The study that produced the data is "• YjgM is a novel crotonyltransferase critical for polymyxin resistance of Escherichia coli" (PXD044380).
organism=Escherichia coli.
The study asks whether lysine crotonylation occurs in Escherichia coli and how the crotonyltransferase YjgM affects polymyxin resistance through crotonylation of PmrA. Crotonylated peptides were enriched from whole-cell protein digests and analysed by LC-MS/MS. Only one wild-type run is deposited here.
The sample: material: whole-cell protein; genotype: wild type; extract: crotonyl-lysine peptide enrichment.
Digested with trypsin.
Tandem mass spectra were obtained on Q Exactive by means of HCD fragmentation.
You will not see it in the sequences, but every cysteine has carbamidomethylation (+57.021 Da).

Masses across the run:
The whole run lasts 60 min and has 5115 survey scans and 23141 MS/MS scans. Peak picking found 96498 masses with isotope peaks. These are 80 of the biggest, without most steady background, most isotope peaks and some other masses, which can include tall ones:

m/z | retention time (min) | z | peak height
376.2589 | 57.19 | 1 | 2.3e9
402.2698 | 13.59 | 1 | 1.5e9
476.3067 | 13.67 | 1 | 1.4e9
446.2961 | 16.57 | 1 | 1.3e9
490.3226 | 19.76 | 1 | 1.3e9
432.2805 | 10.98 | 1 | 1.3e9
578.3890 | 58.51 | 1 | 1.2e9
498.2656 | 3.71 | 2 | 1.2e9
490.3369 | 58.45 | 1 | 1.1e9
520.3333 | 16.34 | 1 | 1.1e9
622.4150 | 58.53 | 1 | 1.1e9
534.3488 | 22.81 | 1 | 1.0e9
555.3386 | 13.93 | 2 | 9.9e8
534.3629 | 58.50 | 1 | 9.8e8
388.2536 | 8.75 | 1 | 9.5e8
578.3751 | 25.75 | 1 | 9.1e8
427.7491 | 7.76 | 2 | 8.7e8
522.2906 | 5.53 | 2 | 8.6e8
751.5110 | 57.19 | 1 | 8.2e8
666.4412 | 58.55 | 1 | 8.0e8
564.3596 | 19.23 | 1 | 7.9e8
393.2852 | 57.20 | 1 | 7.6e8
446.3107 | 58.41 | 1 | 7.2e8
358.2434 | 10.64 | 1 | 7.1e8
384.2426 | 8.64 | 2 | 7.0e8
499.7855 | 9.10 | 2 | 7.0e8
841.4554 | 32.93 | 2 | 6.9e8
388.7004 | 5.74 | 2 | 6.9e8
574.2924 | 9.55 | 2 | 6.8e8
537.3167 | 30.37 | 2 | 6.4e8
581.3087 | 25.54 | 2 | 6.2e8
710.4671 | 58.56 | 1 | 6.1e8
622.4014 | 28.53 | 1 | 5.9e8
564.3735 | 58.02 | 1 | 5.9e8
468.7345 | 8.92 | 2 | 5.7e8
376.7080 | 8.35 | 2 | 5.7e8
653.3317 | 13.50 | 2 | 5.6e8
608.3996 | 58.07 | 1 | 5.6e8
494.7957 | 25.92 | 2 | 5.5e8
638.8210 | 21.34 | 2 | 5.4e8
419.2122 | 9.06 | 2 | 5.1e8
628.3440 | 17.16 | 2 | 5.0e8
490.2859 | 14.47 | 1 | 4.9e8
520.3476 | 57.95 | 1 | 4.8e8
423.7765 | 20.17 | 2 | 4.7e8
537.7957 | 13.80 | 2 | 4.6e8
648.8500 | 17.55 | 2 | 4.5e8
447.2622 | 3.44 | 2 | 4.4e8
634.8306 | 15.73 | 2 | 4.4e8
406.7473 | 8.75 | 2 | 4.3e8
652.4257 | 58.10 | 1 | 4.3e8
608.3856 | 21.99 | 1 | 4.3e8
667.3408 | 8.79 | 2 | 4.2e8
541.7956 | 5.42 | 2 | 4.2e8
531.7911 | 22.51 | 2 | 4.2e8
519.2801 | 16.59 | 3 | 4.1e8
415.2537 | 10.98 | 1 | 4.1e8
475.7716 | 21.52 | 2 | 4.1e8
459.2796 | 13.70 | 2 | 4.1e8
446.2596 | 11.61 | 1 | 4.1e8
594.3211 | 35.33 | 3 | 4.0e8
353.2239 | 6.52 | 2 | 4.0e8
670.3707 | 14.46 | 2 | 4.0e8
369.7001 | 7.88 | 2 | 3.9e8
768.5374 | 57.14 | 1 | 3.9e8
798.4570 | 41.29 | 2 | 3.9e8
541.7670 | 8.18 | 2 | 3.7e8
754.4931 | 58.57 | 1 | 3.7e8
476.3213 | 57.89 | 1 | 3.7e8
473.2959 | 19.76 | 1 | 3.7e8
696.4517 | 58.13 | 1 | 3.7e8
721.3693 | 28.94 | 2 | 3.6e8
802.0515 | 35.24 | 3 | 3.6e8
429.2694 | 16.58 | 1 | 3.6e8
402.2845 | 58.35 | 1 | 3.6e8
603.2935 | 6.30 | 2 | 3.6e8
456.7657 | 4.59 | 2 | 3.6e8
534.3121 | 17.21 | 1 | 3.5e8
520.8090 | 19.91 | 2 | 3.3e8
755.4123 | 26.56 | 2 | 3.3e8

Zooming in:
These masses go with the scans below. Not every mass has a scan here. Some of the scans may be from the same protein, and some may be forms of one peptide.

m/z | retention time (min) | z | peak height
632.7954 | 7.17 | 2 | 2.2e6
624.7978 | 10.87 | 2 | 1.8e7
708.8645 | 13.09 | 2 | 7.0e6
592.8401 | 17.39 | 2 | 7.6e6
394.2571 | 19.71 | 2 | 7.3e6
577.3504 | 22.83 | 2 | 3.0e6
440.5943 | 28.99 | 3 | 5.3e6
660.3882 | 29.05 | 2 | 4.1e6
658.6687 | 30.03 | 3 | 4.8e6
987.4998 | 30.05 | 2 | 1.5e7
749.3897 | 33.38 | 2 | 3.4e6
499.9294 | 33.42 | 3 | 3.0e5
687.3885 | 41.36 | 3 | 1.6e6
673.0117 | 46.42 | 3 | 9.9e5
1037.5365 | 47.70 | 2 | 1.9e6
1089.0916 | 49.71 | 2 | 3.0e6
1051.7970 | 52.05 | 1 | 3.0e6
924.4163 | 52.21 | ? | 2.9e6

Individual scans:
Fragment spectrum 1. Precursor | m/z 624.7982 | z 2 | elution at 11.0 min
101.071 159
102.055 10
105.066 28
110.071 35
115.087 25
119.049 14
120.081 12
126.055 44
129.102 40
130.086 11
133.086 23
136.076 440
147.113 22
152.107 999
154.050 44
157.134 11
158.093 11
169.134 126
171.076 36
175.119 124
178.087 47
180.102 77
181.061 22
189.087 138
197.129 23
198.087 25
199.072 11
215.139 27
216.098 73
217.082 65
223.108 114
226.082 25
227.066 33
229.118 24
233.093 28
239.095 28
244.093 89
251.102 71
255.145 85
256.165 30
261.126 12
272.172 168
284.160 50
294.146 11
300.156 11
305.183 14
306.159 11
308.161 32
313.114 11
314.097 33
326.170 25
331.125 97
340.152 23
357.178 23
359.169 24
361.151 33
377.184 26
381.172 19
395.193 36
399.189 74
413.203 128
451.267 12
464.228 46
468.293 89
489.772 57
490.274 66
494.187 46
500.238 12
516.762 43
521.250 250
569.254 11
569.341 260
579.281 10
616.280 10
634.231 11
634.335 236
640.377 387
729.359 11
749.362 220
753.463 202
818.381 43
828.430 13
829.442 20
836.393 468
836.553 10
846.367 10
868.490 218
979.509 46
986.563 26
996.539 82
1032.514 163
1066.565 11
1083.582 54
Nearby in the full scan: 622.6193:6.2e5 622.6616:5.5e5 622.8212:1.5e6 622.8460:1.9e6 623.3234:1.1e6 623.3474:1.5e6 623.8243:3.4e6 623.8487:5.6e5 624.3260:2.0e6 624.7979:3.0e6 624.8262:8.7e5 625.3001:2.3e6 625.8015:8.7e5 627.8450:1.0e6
Ions assigned: y1 at 175.12 | y2 at 306.16 | y4 at 464.23 | y5 at 521.25 | y5^2 at 261.13 | y6 at 634.34 | y7 at 749.36 | y8 at 836.39 | y9 at 1032.51 | y9^2 at 516.76 | b2 at 217.08 | b3 at 413.20 | b4 at 500.24 | y1-NH3 at 158.09 | y8-H2O at 818.38 | b2-H2O at 199.07 | b3-H2O at 395.19 | a2 at 189.09 | parent-NH3^2 at 616.28 | GGT-H2O internal at 198.09 | GGT internal at 216.10 | K(cr)SD internal at 399.19 | imm(E) at 102.06
Best hit: SEK(cr)SDLGGTMR, almost certain
Protein: CTP synthase (pyrG, P0A7E7)

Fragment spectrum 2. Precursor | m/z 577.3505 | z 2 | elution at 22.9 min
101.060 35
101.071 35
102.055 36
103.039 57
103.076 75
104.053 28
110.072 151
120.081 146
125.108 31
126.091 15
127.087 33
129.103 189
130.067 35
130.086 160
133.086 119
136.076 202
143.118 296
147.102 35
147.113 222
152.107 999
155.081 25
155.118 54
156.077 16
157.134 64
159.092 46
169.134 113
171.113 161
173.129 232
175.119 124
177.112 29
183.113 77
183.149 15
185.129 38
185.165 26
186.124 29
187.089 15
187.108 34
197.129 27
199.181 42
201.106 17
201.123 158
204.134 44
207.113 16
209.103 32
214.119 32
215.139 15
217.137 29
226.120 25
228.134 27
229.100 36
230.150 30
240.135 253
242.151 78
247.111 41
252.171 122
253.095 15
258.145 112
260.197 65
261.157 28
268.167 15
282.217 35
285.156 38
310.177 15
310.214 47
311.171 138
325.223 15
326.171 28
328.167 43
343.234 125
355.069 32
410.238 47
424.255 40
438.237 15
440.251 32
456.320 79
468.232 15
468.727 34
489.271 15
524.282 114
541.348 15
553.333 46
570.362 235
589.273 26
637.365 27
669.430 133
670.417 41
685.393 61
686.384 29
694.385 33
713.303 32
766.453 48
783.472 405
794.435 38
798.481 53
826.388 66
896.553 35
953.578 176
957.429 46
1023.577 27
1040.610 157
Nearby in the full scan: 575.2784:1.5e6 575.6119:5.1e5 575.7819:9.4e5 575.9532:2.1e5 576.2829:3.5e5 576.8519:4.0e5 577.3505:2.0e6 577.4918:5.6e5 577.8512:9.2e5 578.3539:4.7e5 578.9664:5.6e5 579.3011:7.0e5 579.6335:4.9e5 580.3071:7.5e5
Ions assigned: y1 at 147.11 | y2 at 260.20 | y3 at 456.32 | y4 at 570.36 | y5 at 669.43 | y6 at 783.47 | y7 at 896.55 | y8 at 953.58 | y9 at 1040.61 | b2 at 201.12 | b3 at 258.15 | y1-H2O at 129.10 | y1-NH3 at 130.09 | y4-NH3 at 553.33 | y6-NH3 at 766.45 | y9-NH3 at 1023.58 | b2-H2O at 183.11 | b3-H2O at 240.14 | a2 at 173.13 | a3 at 230.15 | GIN internal at 285.16 | VNK(cr) internal at 410.24 | NK(cr)I internal at 424.26 | NVNK(cr) internal at 524.28
Best hit: LSGINVNK(cr)IK, almost certain
Protein: Ribose import permease protein RbsC (rbsC, P0AGI3)

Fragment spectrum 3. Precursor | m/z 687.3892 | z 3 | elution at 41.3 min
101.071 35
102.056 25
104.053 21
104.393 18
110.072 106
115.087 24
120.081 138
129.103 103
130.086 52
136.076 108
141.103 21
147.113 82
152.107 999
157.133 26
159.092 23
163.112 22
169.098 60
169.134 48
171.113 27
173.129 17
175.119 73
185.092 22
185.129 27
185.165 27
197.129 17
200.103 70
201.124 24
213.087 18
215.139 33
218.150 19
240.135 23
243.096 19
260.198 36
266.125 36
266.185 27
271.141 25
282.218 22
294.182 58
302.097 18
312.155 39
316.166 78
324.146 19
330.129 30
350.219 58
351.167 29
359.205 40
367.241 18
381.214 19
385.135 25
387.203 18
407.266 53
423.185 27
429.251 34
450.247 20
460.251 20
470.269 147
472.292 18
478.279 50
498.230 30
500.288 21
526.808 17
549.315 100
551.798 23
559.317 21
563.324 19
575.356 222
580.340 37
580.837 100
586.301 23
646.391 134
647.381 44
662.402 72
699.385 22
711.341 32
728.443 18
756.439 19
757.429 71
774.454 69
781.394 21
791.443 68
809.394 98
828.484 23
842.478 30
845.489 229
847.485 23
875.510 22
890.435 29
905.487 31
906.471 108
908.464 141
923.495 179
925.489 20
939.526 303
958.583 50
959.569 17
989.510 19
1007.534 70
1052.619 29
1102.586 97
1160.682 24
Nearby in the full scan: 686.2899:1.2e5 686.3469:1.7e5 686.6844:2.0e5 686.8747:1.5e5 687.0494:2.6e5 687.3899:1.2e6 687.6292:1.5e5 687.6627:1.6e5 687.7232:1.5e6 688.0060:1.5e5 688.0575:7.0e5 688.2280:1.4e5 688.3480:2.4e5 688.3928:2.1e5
Ions assigned: y1 at 147.11 | y2 at 260.20 | y3 at 407.27 | y5 at 575.36 | y6 at 646.39 | y7 at 774.45 | y8 at 845.49 | y9 at 958.58 | b3 at 350.22 | b4 at 478.28 | b5 at 549.32 | b6 at 662.40 | b7 at 791.44 | b8 at 906.47 | b9 at 1102.59 | b9^2 at 551.80 | y1-H2O at 129.10 | y1-NH3 at 130.09 | y7-NH3 at 757.43 | a2 at 185.17 | APA internal at 240.14 | AQA internal at 271.14 | PAF internal at 316.17 | APAF internal at 387.20 | PAFL internal at 429.25 | IHQA internal at 450.25 | imm(Q) at 101.07 | imm(E) at 102.06 | imm(H) at 110.07 | imm(F) at 120.08
Best hit: VIHQALEDK(cr)IAQAPAFLK, almost certain
Protein: Septum site-determining protein MinC (minC, Q8XDN0)

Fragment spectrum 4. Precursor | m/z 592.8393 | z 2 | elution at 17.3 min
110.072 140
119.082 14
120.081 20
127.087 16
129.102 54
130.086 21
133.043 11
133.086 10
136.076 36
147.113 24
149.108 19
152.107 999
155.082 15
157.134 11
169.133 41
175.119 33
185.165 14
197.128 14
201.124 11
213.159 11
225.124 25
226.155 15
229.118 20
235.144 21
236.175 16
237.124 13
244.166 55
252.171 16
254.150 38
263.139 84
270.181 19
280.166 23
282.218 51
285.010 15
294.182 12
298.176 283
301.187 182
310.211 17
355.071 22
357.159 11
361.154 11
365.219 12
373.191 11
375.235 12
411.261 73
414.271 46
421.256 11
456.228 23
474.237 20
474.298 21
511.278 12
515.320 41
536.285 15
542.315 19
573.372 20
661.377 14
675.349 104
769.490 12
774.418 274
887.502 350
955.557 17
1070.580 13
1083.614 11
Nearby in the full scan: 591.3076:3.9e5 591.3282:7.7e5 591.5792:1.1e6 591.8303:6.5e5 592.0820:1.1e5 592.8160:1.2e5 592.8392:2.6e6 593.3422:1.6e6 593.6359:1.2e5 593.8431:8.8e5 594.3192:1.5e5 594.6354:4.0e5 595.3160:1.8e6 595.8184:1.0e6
Ions assigned: y1 at 147.11 | y2 at 244.17 | y3 at 301.19 | y4 at 414.27 | y5 at 515.32 | y6 at 675.35 | y7 at 774.42 | y8 at 887.50 | y9 at 1083.61 | y9^2 at 542.32 | b2 at 298.18 | b3 at 411.26 | y1-H2O at 129.10 | y1-NH3 at 130.09 | y2-H2O at 226.16 | b2-H2O at 280.17 | b9-NH3^2 at 511.28 | a2 at 270.18 | GP-CO internal at 127.09 | GP internal at 155.08 | IV-CO internal at 185.17 | IV internal at 213.16 | K(cr)I-CO internal at 282.22 | K(cr)I internal at 310.21 | VCT internal at 361.15 | IVC internal at 373.19 | IVCT internal at 474.24 | imm(C(cam)) at 133.04
Best hit: TK(cr)IVCTIGPK, almost certain
Protein: Pyruvate kinase I (pykF, P0AD62)

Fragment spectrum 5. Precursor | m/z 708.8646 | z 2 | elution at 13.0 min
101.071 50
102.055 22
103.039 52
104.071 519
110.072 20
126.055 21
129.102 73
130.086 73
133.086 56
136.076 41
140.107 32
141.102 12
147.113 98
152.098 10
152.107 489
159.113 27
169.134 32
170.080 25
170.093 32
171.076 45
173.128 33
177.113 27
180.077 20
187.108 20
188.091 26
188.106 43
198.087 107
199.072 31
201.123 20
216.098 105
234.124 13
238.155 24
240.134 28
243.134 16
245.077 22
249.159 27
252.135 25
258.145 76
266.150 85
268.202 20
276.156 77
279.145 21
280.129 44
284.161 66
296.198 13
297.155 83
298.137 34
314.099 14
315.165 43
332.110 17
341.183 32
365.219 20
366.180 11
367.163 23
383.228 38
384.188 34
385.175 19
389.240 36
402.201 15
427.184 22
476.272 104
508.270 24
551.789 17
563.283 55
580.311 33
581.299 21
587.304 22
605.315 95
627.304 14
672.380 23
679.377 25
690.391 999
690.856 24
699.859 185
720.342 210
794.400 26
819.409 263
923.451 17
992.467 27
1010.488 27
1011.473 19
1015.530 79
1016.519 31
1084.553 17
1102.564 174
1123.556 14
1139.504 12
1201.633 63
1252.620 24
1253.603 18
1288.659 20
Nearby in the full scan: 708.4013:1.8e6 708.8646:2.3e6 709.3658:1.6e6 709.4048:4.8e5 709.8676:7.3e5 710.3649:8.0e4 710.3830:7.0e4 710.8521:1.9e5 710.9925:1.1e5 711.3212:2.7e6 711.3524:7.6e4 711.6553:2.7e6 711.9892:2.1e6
Ions assigned: none made
Best hit: not identified

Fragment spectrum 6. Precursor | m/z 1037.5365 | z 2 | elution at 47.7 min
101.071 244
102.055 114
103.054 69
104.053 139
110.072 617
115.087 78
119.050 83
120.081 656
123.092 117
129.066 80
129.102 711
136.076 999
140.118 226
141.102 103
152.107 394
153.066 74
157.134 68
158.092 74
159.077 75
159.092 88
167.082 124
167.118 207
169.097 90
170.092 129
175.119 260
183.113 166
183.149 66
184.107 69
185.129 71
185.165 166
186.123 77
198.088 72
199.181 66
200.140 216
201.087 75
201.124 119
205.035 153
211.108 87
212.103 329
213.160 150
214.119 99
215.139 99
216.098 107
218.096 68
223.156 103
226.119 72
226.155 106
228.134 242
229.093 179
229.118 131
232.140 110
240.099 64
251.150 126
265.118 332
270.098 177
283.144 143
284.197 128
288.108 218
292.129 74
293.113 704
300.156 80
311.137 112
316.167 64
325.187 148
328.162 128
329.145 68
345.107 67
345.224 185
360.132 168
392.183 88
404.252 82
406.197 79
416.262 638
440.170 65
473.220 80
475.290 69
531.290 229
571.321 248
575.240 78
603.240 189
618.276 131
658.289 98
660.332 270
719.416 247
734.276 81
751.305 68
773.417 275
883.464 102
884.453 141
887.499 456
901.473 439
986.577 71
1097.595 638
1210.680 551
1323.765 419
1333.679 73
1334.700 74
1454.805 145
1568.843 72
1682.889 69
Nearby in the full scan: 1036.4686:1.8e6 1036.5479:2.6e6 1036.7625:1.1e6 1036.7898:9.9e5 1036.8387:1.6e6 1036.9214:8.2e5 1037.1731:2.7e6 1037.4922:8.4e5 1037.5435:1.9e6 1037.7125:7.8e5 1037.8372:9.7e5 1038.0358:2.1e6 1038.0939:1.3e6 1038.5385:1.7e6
Ions assigned: y1 at 175.12 | y3 at 345.22 | y4 at 416.26 | y5 at 531.29 | y6 at 660.33 | y7 at 773.42 | y8 at 901.47 | y9 at 1097.60 | y10 at 1210.68 | y11 at 1323.77 | y12 at 1454.81 | y13 at 1568.84 | y14 at 1682.89 | b2 at 293.11 | b3 at 392.18 | b6 at 751.31 | y1-NH3 at 158.09 | y8-H2O at 883.46 | y8-NH3 at 884.45 | b5-NH3 at 603.24 | b6-NH3 at 734.28 | a2 at 265.12 | VNN internal at 328.16 | NNM internal at 360.13 | NNML internal at 473.22 | imm(Q) at 101.07 | imm(E) at 102.06 | imm(M) at 104.05 | imm(Y) at 136.08
Best hit: YEVNNMLLK(cr)QIEDAGLR, almost certain
Protein: CTP synthase (pyrG, P0A7E7)

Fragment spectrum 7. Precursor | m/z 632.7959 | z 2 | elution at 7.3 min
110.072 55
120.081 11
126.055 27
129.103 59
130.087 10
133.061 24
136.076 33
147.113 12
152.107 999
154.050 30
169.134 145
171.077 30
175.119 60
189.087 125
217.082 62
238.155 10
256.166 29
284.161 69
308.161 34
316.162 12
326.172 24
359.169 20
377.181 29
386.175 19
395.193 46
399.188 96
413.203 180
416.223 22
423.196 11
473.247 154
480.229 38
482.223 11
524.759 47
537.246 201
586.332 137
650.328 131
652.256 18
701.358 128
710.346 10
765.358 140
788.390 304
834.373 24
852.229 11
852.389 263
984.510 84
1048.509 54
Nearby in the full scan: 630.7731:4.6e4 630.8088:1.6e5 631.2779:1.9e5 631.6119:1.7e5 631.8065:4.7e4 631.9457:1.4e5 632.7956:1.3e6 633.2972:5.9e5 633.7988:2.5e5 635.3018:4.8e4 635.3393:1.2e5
Relative to scan 1, this peptide measures about 16.00 Da heavier. Recurring here: scan 1's b2, b3 and y1. Shifted by that mass: that scan's y4 to 480.23, y5 to 537.25, y6 to 650.33, y7 to 765.36, y8 to 852.39.
Ions assigned: y1 at 175.12 | y4 at 480.23 | y5 at 537.25 | y6 at 650.33 | y7 at 765.36 | y8 at 852.39 | y9 at 1048.51 | y9^2 at 524.76 | b2 at 217.08 | b3 at 413.20 | y4-CH4SO at 416.22 | y5-CH4SO at 473.25 | y6-CH4SO at 586.33 | y7-CH4SO at 701.36 | y8-CH4SO at 788.39 | y8-H2O at 834.37 | y9-CH4SO at 984.51 | b3-H2O at 395.19 | b4-H2O at 482.22 | a2 at 189.09 | K(cr)SD internal at 399.19
Best hit: SEK(cr)SDLGGTM(ox)R, almost certain
Protein: CTP synthase (pyrG, P0A7E7)

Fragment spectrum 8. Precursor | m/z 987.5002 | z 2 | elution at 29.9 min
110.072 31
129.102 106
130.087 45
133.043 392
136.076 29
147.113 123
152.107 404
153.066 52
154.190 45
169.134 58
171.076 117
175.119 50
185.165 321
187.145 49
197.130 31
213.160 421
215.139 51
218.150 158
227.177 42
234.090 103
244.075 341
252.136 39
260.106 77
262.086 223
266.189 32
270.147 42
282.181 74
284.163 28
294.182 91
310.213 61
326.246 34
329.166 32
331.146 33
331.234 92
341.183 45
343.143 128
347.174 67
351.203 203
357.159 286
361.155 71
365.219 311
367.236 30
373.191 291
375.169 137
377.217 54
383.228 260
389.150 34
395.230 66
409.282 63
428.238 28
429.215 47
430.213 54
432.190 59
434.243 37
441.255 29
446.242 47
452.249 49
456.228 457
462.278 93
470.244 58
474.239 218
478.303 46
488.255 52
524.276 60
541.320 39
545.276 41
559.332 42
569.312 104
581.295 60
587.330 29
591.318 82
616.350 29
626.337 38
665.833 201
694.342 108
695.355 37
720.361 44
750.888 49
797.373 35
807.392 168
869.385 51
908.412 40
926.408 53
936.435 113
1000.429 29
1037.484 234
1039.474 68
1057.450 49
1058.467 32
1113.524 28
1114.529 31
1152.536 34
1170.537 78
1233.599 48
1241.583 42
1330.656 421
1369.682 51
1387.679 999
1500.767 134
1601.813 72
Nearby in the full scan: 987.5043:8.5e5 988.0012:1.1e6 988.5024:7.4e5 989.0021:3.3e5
Ions assigned: y1 at 147.11 | y2 at 218.15 | y3 at 331.23 | y4 at 462.28 | y5 at 591.32 | y6 at 720.36 | y7 at 807.39 | y8 at 936.44 | y9 at 1037.48 | y10 at 1233.60 | y11 at 1330.66 | y11^2 at 665.83 | y12 at 1387.68 | y12^2 at 694.34 | y13 at 1500.77 | y13^2 at 750.89 | y14 at 1601.81 | b2 at 213.16 | b3 at 373.19 | b4 at 474.24 | y1-H2O at 129.10 | y1-NH3 at 130.09 | b4-H2O at 456.23 | b5-H2O at 569.31 | b6-H2O at 626.34 | a2 at 185.17 | a4 at 446.24 | TI-CO internal at 187.15 | TI-H2O internal at 197.13 | TI internal at 215.14 | CT-CO internal at 234.09 | CT-H2O internal at 244.08 | VC internal at 260.11 | CT internal at 262.09 | PK(cr)-CO internal at 266.19 | PK(cr) internal at 294.18 | VCT-H2O internal at 343.14 | GPK(cr) internal at 351.20 | CTI-H2O internal at 357.16 | VCT internal at 361.16 | CTI internal at 375.17 | PK(cr)T-H2O internal at 377.22 | PK(cr)T internal at 395.23 | CTIG internal at 432.19 | GPK(cr)T internal at 452.25 | PK(cr)TE internal at 524.28 | imm(C(cam)) at 133.04
Best hit: IVCTIGPK(cr)TESEEMLAK, almost certain
Protein: Pyruvate kinase I (pykF, P0AD62)

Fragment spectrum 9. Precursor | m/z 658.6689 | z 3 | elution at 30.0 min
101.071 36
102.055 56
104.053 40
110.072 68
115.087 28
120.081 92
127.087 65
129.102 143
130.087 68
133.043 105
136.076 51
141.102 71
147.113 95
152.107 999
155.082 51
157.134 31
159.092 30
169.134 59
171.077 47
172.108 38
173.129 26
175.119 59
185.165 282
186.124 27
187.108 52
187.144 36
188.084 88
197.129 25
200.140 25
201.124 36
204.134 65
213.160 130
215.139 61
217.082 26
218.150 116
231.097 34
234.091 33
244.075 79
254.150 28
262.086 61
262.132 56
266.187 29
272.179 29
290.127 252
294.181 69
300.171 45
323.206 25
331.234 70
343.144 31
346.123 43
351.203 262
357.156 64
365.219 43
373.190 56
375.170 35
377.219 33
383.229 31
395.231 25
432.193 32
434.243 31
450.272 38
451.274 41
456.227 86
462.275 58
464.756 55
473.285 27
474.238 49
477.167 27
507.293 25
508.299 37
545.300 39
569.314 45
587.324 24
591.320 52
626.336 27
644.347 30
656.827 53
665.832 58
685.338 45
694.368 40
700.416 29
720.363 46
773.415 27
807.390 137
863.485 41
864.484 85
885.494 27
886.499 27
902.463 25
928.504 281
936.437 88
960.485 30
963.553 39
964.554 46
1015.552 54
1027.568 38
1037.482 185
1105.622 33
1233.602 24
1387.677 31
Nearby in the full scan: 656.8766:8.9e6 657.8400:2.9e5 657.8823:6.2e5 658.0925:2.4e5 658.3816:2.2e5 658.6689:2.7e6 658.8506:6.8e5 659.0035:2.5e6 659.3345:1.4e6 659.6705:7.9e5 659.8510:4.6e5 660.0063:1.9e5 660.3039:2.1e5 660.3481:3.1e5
Same neutral mass as scan 8, at another charge and at about the same time. The peaks in common include scan 8's y5, y6, y7, y8, y9, y10, y11^2 and y12.
Ions assigned: y1 at 147.11 | y2 at 218.15 | y3 at 331.23 | y4 at 462.28 | y5 at 591.32 | y6 at 720.36 | y7 at 807.39 | y8 at 936.44 | y9 at 1037.48 | y10 at 1233.60 | y11^2 at 665.83 | y12 at 1387.68 | b2 at 213.16 | b3 at 373.19 | b4 at 474.24 | b5 at 587.32 | b6 at 644.35 | y1-H2O at 129.10 | y1-NH3 at 130.09 | y2-H2O at 200.14 | y2-NH3 at 201.12 | y11-H2O^2 at 656.83 | y12-H2O^2 at 685.34 | b4-H2O at 456.23 | b5-H2O at 569.31 | b6-H2O at 626.34 | a2 at 185.17 | ESE internal at 346.12 | GPK(cr) internal at 351.20 | CTI internal at 375.17 | PK(cr)T-H2O internal at 377.22 | PK(cr)T internal at 395.23 | CTIG internal at 432.19 | SEEM internal at 477.17 | imm(E) at 102.06 | imm(M) at 104.05 | imm(C(cam)) at 133.04
Best hit: IVCTIGPK(cr)TESEEMLAK, almost certain
Protein: Pyruvate kinase I (pykF, P0AD62)

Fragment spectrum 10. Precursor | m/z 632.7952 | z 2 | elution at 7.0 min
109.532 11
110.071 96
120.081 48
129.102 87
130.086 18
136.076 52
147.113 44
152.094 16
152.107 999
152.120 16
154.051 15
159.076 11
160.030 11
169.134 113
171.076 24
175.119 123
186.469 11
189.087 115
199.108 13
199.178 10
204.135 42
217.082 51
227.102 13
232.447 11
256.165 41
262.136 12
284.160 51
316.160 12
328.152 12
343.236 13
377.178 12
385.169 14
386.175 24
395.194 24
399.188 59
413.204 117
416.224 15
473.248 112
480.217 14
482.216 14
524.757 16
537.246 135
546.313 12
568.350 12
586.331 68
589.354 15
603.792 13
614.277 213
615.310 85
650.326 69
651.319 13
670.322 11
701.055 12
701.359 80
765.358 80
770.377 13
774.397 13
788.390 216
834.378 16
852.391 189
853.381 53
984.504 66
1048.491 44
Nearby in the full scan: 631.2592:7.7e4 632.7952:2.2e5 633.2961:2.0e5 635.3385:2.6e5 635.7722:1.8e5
The same precursor as scan 7 and at about the same time. The peaks in common include scan 7's b3, y1, y4, y5, y6, y7, y8 and y9^2.
Ions assigned: y1 at 175.12 | y4 at 480.22 | y5 at 537.25 | y6 at 650.33 | y7 at 765.36 | y8 at 852.39 | y9^2 at 524.76 | b2 at 217.08 | b3 at 413.20 | y4-CH4SO at 416.22 | y5-CH4SO at 473.25 | y6-CH4SO at 586.33 | y7-CH4SO at 701.36 | y8-CH4SO at 788.39 | y8-H2O at 834.38 | y9-CH4SO at 984.50 | b3-H2O at 395.19 | a2 at 189.09 | K(cr)SD internal at 399.19
Best hit: SEK(cr)SDLGGTM(ox)R, almost certain
Protein: CTP synthase (pyrG, P0A7E7)

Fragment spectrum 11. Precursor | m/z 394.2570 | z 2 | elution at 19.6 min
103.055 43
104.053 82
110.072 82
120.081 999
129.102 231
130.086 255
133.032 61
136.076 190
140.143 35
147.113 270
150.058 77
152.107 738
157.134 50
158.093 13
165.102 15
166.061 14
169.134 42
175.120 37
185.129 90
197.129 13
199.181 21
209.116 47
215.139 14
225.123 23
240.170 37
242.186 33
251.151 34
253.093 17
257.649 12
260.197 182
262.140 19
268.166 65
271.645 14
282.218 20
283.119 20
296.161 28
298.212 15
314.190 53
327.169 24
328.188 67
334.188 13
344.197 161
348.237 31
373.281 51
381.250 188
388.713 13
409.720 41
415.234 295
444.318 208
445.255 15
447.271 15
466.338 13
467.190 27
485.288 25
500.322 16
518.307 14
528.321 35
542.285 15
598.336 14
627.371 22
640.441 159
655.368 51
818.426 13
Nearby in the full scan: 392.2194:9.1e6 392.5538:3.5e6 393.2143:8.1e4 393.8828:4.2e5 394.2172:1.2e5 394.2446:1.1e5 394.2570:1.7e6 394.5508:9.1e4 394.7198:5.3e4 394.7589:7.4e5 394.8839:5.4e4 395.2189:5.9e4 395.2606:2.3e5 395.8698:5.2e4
Ions assigned: y1 at 147.11 | y2 at 260.20 | y3 at 373.28 | b4 at 415.23 | y1-H2O at 129.10 | y1-NH3 at 130.09 | y2-H2O at 242.19
Best hit: TGKQLLK, about even
Protein: NADP/NAD-dependent aldehyde dehydrogenase PuuC (puuC, P23883), if the peptide is right

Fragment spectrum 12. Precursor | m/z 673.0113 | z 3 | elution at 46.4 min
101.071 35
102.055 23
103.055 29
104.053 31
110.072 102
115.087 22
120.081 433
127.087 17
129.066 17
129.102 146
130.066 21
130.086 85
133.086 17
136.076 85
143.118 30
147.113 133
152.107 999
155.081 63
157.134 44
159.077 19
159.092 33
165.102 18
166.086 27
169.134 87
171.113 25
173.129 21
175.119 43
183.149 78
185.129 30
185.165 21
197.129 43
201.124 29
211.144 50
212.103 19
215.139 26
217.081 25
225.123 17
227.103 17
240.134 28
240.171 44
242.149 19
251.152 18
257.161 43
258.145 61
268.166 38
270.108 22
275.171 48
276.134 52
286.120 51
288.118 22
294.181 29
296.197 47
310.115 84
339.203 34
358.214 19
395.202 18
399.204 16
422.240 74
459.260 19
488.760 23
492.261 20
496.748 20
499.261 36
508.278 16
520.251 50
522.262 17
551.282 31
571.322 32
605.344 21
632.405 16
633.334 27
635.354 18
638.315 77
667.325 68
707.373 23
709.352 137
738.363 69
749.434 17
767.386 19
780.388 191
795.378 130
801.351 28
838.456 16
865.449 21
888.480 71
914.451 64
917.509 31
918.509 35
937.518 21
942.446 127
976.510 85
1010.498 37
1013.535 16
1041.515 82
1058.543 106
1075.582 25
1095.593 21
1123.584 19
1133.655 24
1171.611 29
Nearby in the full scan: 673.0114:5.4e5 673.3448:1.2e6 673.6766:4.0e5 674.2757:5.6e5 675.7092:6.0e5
Ions assigned: y1 at 147.11 | y2 at 275.17 | y3 at 422.24 | y4 at 551.28 | y5 at 638.32 | y6 at 709.35 | y7 at 780.39 | y8 at 976.51 | y8^2 at 488.76 | y9 at 1075.58 | b3 at 310.12 | b5 at 520.25 | b6 at 667.33 | b7 at 738.36 | b8 at 795.38 | b9 at 942.45 | b10 at 1041.52 | y1-H2O at 129.10 | y1-NH3 at 130.09 | y2-H2O at 257.16 | y2-NH3 at 258.15 | y9-NH3 at 1058.54 | a8 at 767.39 | a9 at 914.45 | ASE-H2O internal at 270.11 | FAG internal at 276.13 | ASE internal at 288.12 | K(cr)AA internal at 339.20 | PLF internal at 358.21 | imm(Q) at 101.07 | imm(E) at 102.06 | imm(H) at 110.07 | imm(F) at 120.08
Best hit: DGHPLFAGFVK(cr)AASEFQK, almost certain
Protein: CTP synthase (pyrG, P0A7E7)

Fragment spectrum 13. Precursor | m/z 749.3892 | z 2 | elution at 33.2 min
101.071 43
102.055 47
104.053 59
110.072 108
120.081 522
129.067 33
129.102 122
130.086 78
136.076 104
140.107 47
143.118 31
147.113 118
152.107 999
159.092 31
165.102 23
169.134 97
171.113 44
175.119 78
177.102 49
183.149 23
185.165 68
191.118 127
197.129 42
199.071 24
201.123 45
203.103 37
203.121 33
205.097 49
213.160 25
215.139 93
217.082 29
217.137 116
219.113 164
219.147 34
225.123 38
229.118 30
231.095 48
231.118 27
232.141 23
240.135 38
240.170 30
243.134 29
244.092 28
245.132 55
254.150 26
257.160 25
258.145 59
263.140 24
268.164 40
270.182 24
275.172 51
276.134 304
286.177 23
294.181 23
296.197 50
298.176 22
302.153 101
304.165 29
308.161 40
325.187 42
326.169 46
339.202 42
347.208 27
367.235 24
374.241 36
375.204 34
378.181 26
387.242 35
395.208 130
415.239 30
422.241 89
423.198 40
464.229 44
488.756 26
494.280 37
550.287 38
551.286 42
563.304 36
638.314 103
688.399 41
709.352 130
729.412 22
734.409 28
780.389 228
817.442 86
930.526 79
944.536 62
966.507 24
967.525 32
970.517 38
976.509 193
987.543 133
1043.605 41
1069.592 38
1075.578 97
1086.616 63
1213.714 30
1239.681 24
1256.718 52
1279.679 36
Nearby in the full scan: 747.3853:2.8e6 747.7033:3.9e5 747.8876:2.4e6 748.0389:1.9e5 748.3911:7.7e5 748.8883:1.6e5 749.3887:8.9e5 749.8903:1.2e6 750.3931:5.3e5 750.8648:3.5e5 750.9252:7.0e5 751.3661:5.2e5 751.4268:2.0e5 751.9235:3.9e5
Compared with scan 12, the neutral mass is about 519.25 Da lighter. The peaks in common include that scan's y3, y4, y5, y6, y7, y8, y8^2 and y9. Shifted by that mass: scan 12's b7 to 219.11 (b2 here), b8 to 276.13 (b3 here), b9 to 423.20 (b4 here).
Ions assigned: y1 at 147.11 | y2 at 275.17 | y3 at 422.24 | y4 at 551.29 | y5 at 638.31 | y6 at 709.35 | y7 at 780.39 | y8 at 976.51 | y8^2 at 488.76 | y9 at 1075.58 | y11 at 1279.68 | b2 at 219.11 | b3 at 276.13 | b4 at 423.20 | y1-H2O at 129.10 | y1-NH3 at 130.09 | y2-H2O at 257.16 | y2-NH3 at 258.15 | a2 at 191.12 | a4 at 395.21 | GFV internal at 304.17 | K(cr)AA internal at 339.20 | VK(cr)A internal at 367.24 | AGFV internal at 375.20 | imm(Q) at 101.07 | imm(E) at 102.06 | imm(F) at 120.08
Best hit: FAGFVK(cr)AASEFQK, highly likely
Protein: CTP synthase (pyrG, P0A7E7)

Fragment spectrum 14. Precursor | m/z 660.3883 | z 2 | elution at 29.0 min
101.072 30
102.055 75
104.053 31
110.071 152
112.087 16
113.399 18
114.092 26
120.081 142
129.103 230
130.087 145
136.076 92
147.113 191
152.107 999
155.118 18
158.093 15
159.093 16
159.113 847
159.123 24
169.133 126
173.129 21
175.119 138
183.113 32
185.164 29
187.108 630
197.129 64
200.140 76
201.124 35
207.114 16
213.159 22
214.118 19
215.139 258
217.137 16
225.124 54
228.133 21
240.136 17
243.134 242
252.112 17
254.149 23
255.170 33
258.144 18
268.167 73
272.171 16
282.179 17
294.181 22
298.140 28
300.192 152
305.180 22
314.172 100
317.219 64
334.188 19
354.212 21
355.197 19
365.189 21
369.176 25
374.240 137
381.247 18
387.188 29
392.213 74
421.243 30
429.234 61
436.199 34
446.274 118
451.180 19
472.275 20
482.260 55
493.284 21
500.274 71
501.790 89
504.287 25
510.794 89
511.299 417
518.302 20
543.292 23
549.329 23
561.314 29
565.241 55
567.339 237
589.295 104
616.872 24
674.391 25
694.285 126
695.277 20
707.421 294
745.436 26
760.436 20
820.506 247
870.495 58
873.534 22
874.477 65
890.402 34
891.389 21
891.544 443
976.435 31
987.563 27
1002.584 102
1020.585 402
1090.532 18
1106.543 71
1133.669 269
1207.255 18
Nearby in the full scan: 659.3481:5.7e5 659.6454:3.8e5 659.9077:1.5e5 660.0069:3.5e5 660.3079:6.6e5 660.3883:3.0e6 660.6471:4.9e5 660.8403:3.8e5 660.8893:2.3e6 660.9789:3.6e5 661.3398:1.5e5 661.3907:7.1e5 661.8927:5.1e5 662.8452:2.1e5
Ions assigned: y1 at 147.11 | y3 at 317.22 | y4 at 374.24 | y5 at 511.30 | y6 at 707.42 | y6^2 at 354.21 | y7 at 820.51 | y8 at 891.54 | y8^2 at 446.27 | y9 at 1020.59 | y9^2 at 510.79 | y10 at 1133.67 | y10^2 at 567.34 | y11^2 at 616.87 | b2 at 187.11 | b3 at 300.19 | b4 at 429.23 | b5 at 500.27 | y1-H2O at 129.10 | y1-NH3 at 130.09 | y9-H2O^2 at 501.79 | b3-H2O at 282.18 | b5-H2O at 482.26 | a2 at 159.11 | a5 at 472.28 | VI-CO internal at 185.16 | VI internal at 213.16 | IE-CO internal at 215.14 | IE-H2O internal at 225.12 | GGL internal at 228.13 | IE internal at 243.13 | IEA internal at 314.17 | K(cr)H internal at 334.19 | ALK(cr) internal at 381.25 | imm(E) at 102.06 | imm(H) at 110.07
Best hit: SVIEALK(cr)HGGLK, almost certain
Protein: CTP synthase (pyrG, P0A7E7)

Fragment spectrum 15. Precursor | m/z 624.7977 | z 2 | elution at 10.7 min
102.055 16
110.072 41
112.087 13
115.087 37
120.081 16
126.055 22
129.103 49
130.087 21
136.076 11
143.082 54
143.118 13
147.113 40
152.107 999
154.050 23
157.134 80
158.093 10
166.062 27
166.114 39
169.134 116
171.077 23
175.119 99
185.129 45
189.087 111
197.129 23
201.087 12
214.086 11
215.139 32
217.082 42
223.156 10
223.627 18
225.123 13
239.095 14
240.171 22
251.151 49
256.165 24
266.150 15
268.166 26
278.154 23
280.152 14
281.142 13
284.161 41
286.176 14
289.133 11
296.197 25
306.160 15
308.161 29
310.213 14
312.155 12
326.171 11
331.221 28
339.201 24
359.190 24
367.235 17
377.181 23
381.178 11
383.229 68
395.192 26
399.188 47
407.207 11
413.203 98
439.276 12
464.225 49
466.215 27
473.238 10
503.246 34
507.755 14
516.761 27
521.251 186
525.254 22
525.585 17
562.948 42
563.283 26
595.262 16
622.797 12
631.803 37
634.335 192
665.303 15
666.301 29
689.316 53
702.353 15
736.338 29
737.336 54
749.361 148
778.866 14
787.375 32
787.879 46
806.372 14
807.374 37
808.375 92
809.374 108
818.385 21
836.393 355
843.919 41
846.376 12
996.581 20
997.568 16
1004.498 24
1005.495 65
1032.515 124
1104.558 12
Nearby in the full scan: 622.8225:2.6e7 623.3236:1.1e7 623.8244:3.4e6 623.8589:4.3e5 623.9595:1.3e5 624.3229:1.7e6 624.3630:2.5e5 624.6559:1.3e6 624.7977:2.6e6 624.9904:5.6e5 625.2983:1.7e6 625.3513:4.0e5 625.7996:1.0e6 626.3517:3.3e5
Same precursor as scan 1 and at about the same time. Shared peaks include that scan's y2, y4, y5, y6, y7, y8, y9 and y9^2.
Ions assigned: y1 at 175.12 | y2 at 306.16 | y3 at 407.21 | y4 at 464.23 | y5 at 521.25 | y6 at 634.34 | y7 at 749.36 | y8 at 836.39 | y9 at 1032.52 | y9^2 at 516.76 | b2 at 217.08 | b3 at 413.20 | y1-NH3 at 158.09 | y2-NH3 at 289.13 | y8-H2O at 818.39 | y9-H2O^2 at 507.76 | b3-H2O at 395.19 | a2 at 189.09 | K(cr)SD-H2O internal at 381.18 | K(cr)SD internal at 399.19 | imm(E) at 102.06 | imm(R-NH3) at 112.09
Best hit: SEK(cr)SDLGGTMR, almost certain
Protein: CTP synthase (pyrG, P0A7E7)

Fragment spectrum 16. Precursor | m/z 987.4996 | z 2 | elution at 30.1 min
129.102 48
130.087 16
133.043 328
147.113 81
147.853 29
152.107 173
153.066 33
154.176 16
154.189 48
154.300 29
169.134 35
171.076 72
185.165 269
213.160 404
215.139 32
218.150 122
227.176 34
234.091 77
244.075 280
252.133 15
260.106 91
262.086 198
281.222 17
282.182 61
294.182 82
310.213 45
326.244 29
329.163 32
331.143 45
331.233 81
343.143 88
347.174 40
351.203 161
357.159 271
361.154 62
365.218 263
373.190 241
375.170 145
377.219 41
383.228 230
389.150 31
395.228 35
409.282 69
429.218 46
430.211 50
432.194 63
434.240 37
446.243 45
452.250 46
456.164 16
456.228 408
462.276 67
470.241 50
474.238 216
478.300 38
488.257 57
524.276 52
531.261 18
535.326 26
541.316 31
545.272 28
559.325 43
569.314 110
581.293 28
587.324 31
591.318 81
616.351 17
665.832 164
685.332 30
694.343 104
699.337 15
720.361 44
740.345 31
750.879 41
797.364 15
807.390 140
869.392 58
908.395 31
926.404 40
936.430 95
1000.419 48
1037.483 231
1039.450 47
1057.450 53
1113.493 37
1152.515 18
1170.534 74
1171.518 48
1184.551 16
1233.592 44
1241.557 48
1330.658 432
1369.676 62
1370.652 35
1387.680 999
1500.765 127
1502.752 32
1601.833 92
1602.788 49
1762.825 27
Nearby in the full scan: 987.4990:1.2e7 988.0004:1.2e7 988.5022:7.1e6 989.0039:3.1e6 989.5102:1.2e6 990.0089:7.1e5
The same neutral mass as scan 9, at another charge and at about the same time. The peaks in common include that scan's y4, y5, y6, y7, y8, y9, y11^2 and y12.
Ions assigned: y1 at 147.11 | y2 at 218.15 | y3 at 331.23 | y4 at 462.28 | y5 at 591.32 | y6 at 720.36 | y7 at 807.39 | y8 at 936.43 | y9 at 1037.48 | y11 at 1330.66 | y11^2 at 665.83 | y12 at 1387.68 | y12^2 at 694.34 | y13 at 1500.77 | y13^2 at 750.88 | b2 at 213.16 | b3 at 373.19 | b4 at 474.24 | b5 at 587.32 | y1-H2O at 129.10 | y1-NH3 at 130.09 | y12-H2O at 1369.68 | y12-NH3 at 1370.65 | y12-H2O^2 at 685.33 | b4-H2O at 456.23 | b5-H2O at 569.31 | a2 at 185.17 | a4 at 446.24 | a5 at 559.33 | TI internal at 215.14 | CT-CO internal at 234.09 | CT-H2O internal at 244.08 | VC internal at 260.11 | CT internal at 262.09 | PK(cr) internal at 294.18 | VCT-H2O internal at 343.14 | GPK(cr) internal at 351.20 | CTI-H2O internal at 357.16 | VCT internal at 361.15 | CTI internal at 375.17 | PK(cr)T-H2O internal at 377.22 | PK(cr)T internal at 395.23 | CTIG internal at 432.19 | GPK(cr)T internal at 452.25 | PK(cr)TE internal at 524.28 | PK(cr)TESE internal at 740.35 | imm(C(cam)) at 133.04
Best hit: IVCTIGPK(cr)TESEEMLAK, almost certain
Protein: Pyruvate kinase I (pykF, P0AD62)

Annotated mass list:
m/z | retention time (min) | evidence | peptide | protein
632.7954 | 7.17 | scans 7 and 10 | SEK(cr)SDLGGTM(ox)R | pyrG
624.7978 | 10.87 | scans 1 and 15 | SEK(cr)SDLGGTMR | pyrG
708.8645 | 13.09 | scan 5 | unlabelled | -
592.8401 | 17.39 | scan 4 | TK(cr)IVCTIGPK | pykF
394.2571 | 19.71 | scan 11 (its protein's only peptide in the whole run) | TGKQLLK (only a guess) | puuC, if the peptide is right (rests on one peptide)
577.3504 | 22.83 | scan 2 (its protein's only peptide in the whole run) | LSGINVNK(cr)IK | rbsC (rests on one peptide)
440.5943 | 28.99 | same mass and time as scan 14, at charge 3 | SVIEALK(cr)HGGLK | pyrG
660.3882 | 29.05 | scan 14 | SVIEALK(cr)HGGLK | pyrG
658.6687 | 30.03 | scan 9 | IVCTIGPK(cr)TESEEMLAK | pykF
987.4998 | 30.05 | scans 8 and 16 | IVCTIGPK(cr)TESEEMLAK | pykF
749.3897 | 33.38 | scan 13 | FAGFVK(cr)AASEFQK | pyrG
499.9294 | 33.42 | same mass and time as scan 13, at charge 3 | FAGFVK(cr)AASEFQK | pyrG
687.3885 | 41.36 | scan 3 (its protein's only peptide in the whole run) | VIHQALEDK(cr)IAQAPAFLK | minC (rests on one peptide)
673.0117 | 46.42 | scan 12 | DGHPLFAGFVK(cr)AASEFQK | pyrG
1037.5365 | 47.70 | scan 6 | YEVNNMLLK(cr)QIEDAGLR | pyrG
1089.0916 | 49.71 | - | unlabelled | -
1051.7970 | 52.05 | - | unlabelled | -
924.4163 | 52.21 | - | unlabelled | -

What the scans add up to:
- Scans 1, 6, 7, 10, 12, 13, 14 and 15: 5 peptides of CTP synthase (pyrG, P0A7E7). These scans cover residues 307-318, 430-440, 471-487 and 524-541 of its 545 residues.
- Scans 4, 8, 9 and 16: 2 peptides of Pyruvate kinase I (pykF, P0AD62). These scans cover residues 4-22 of its 470 residues.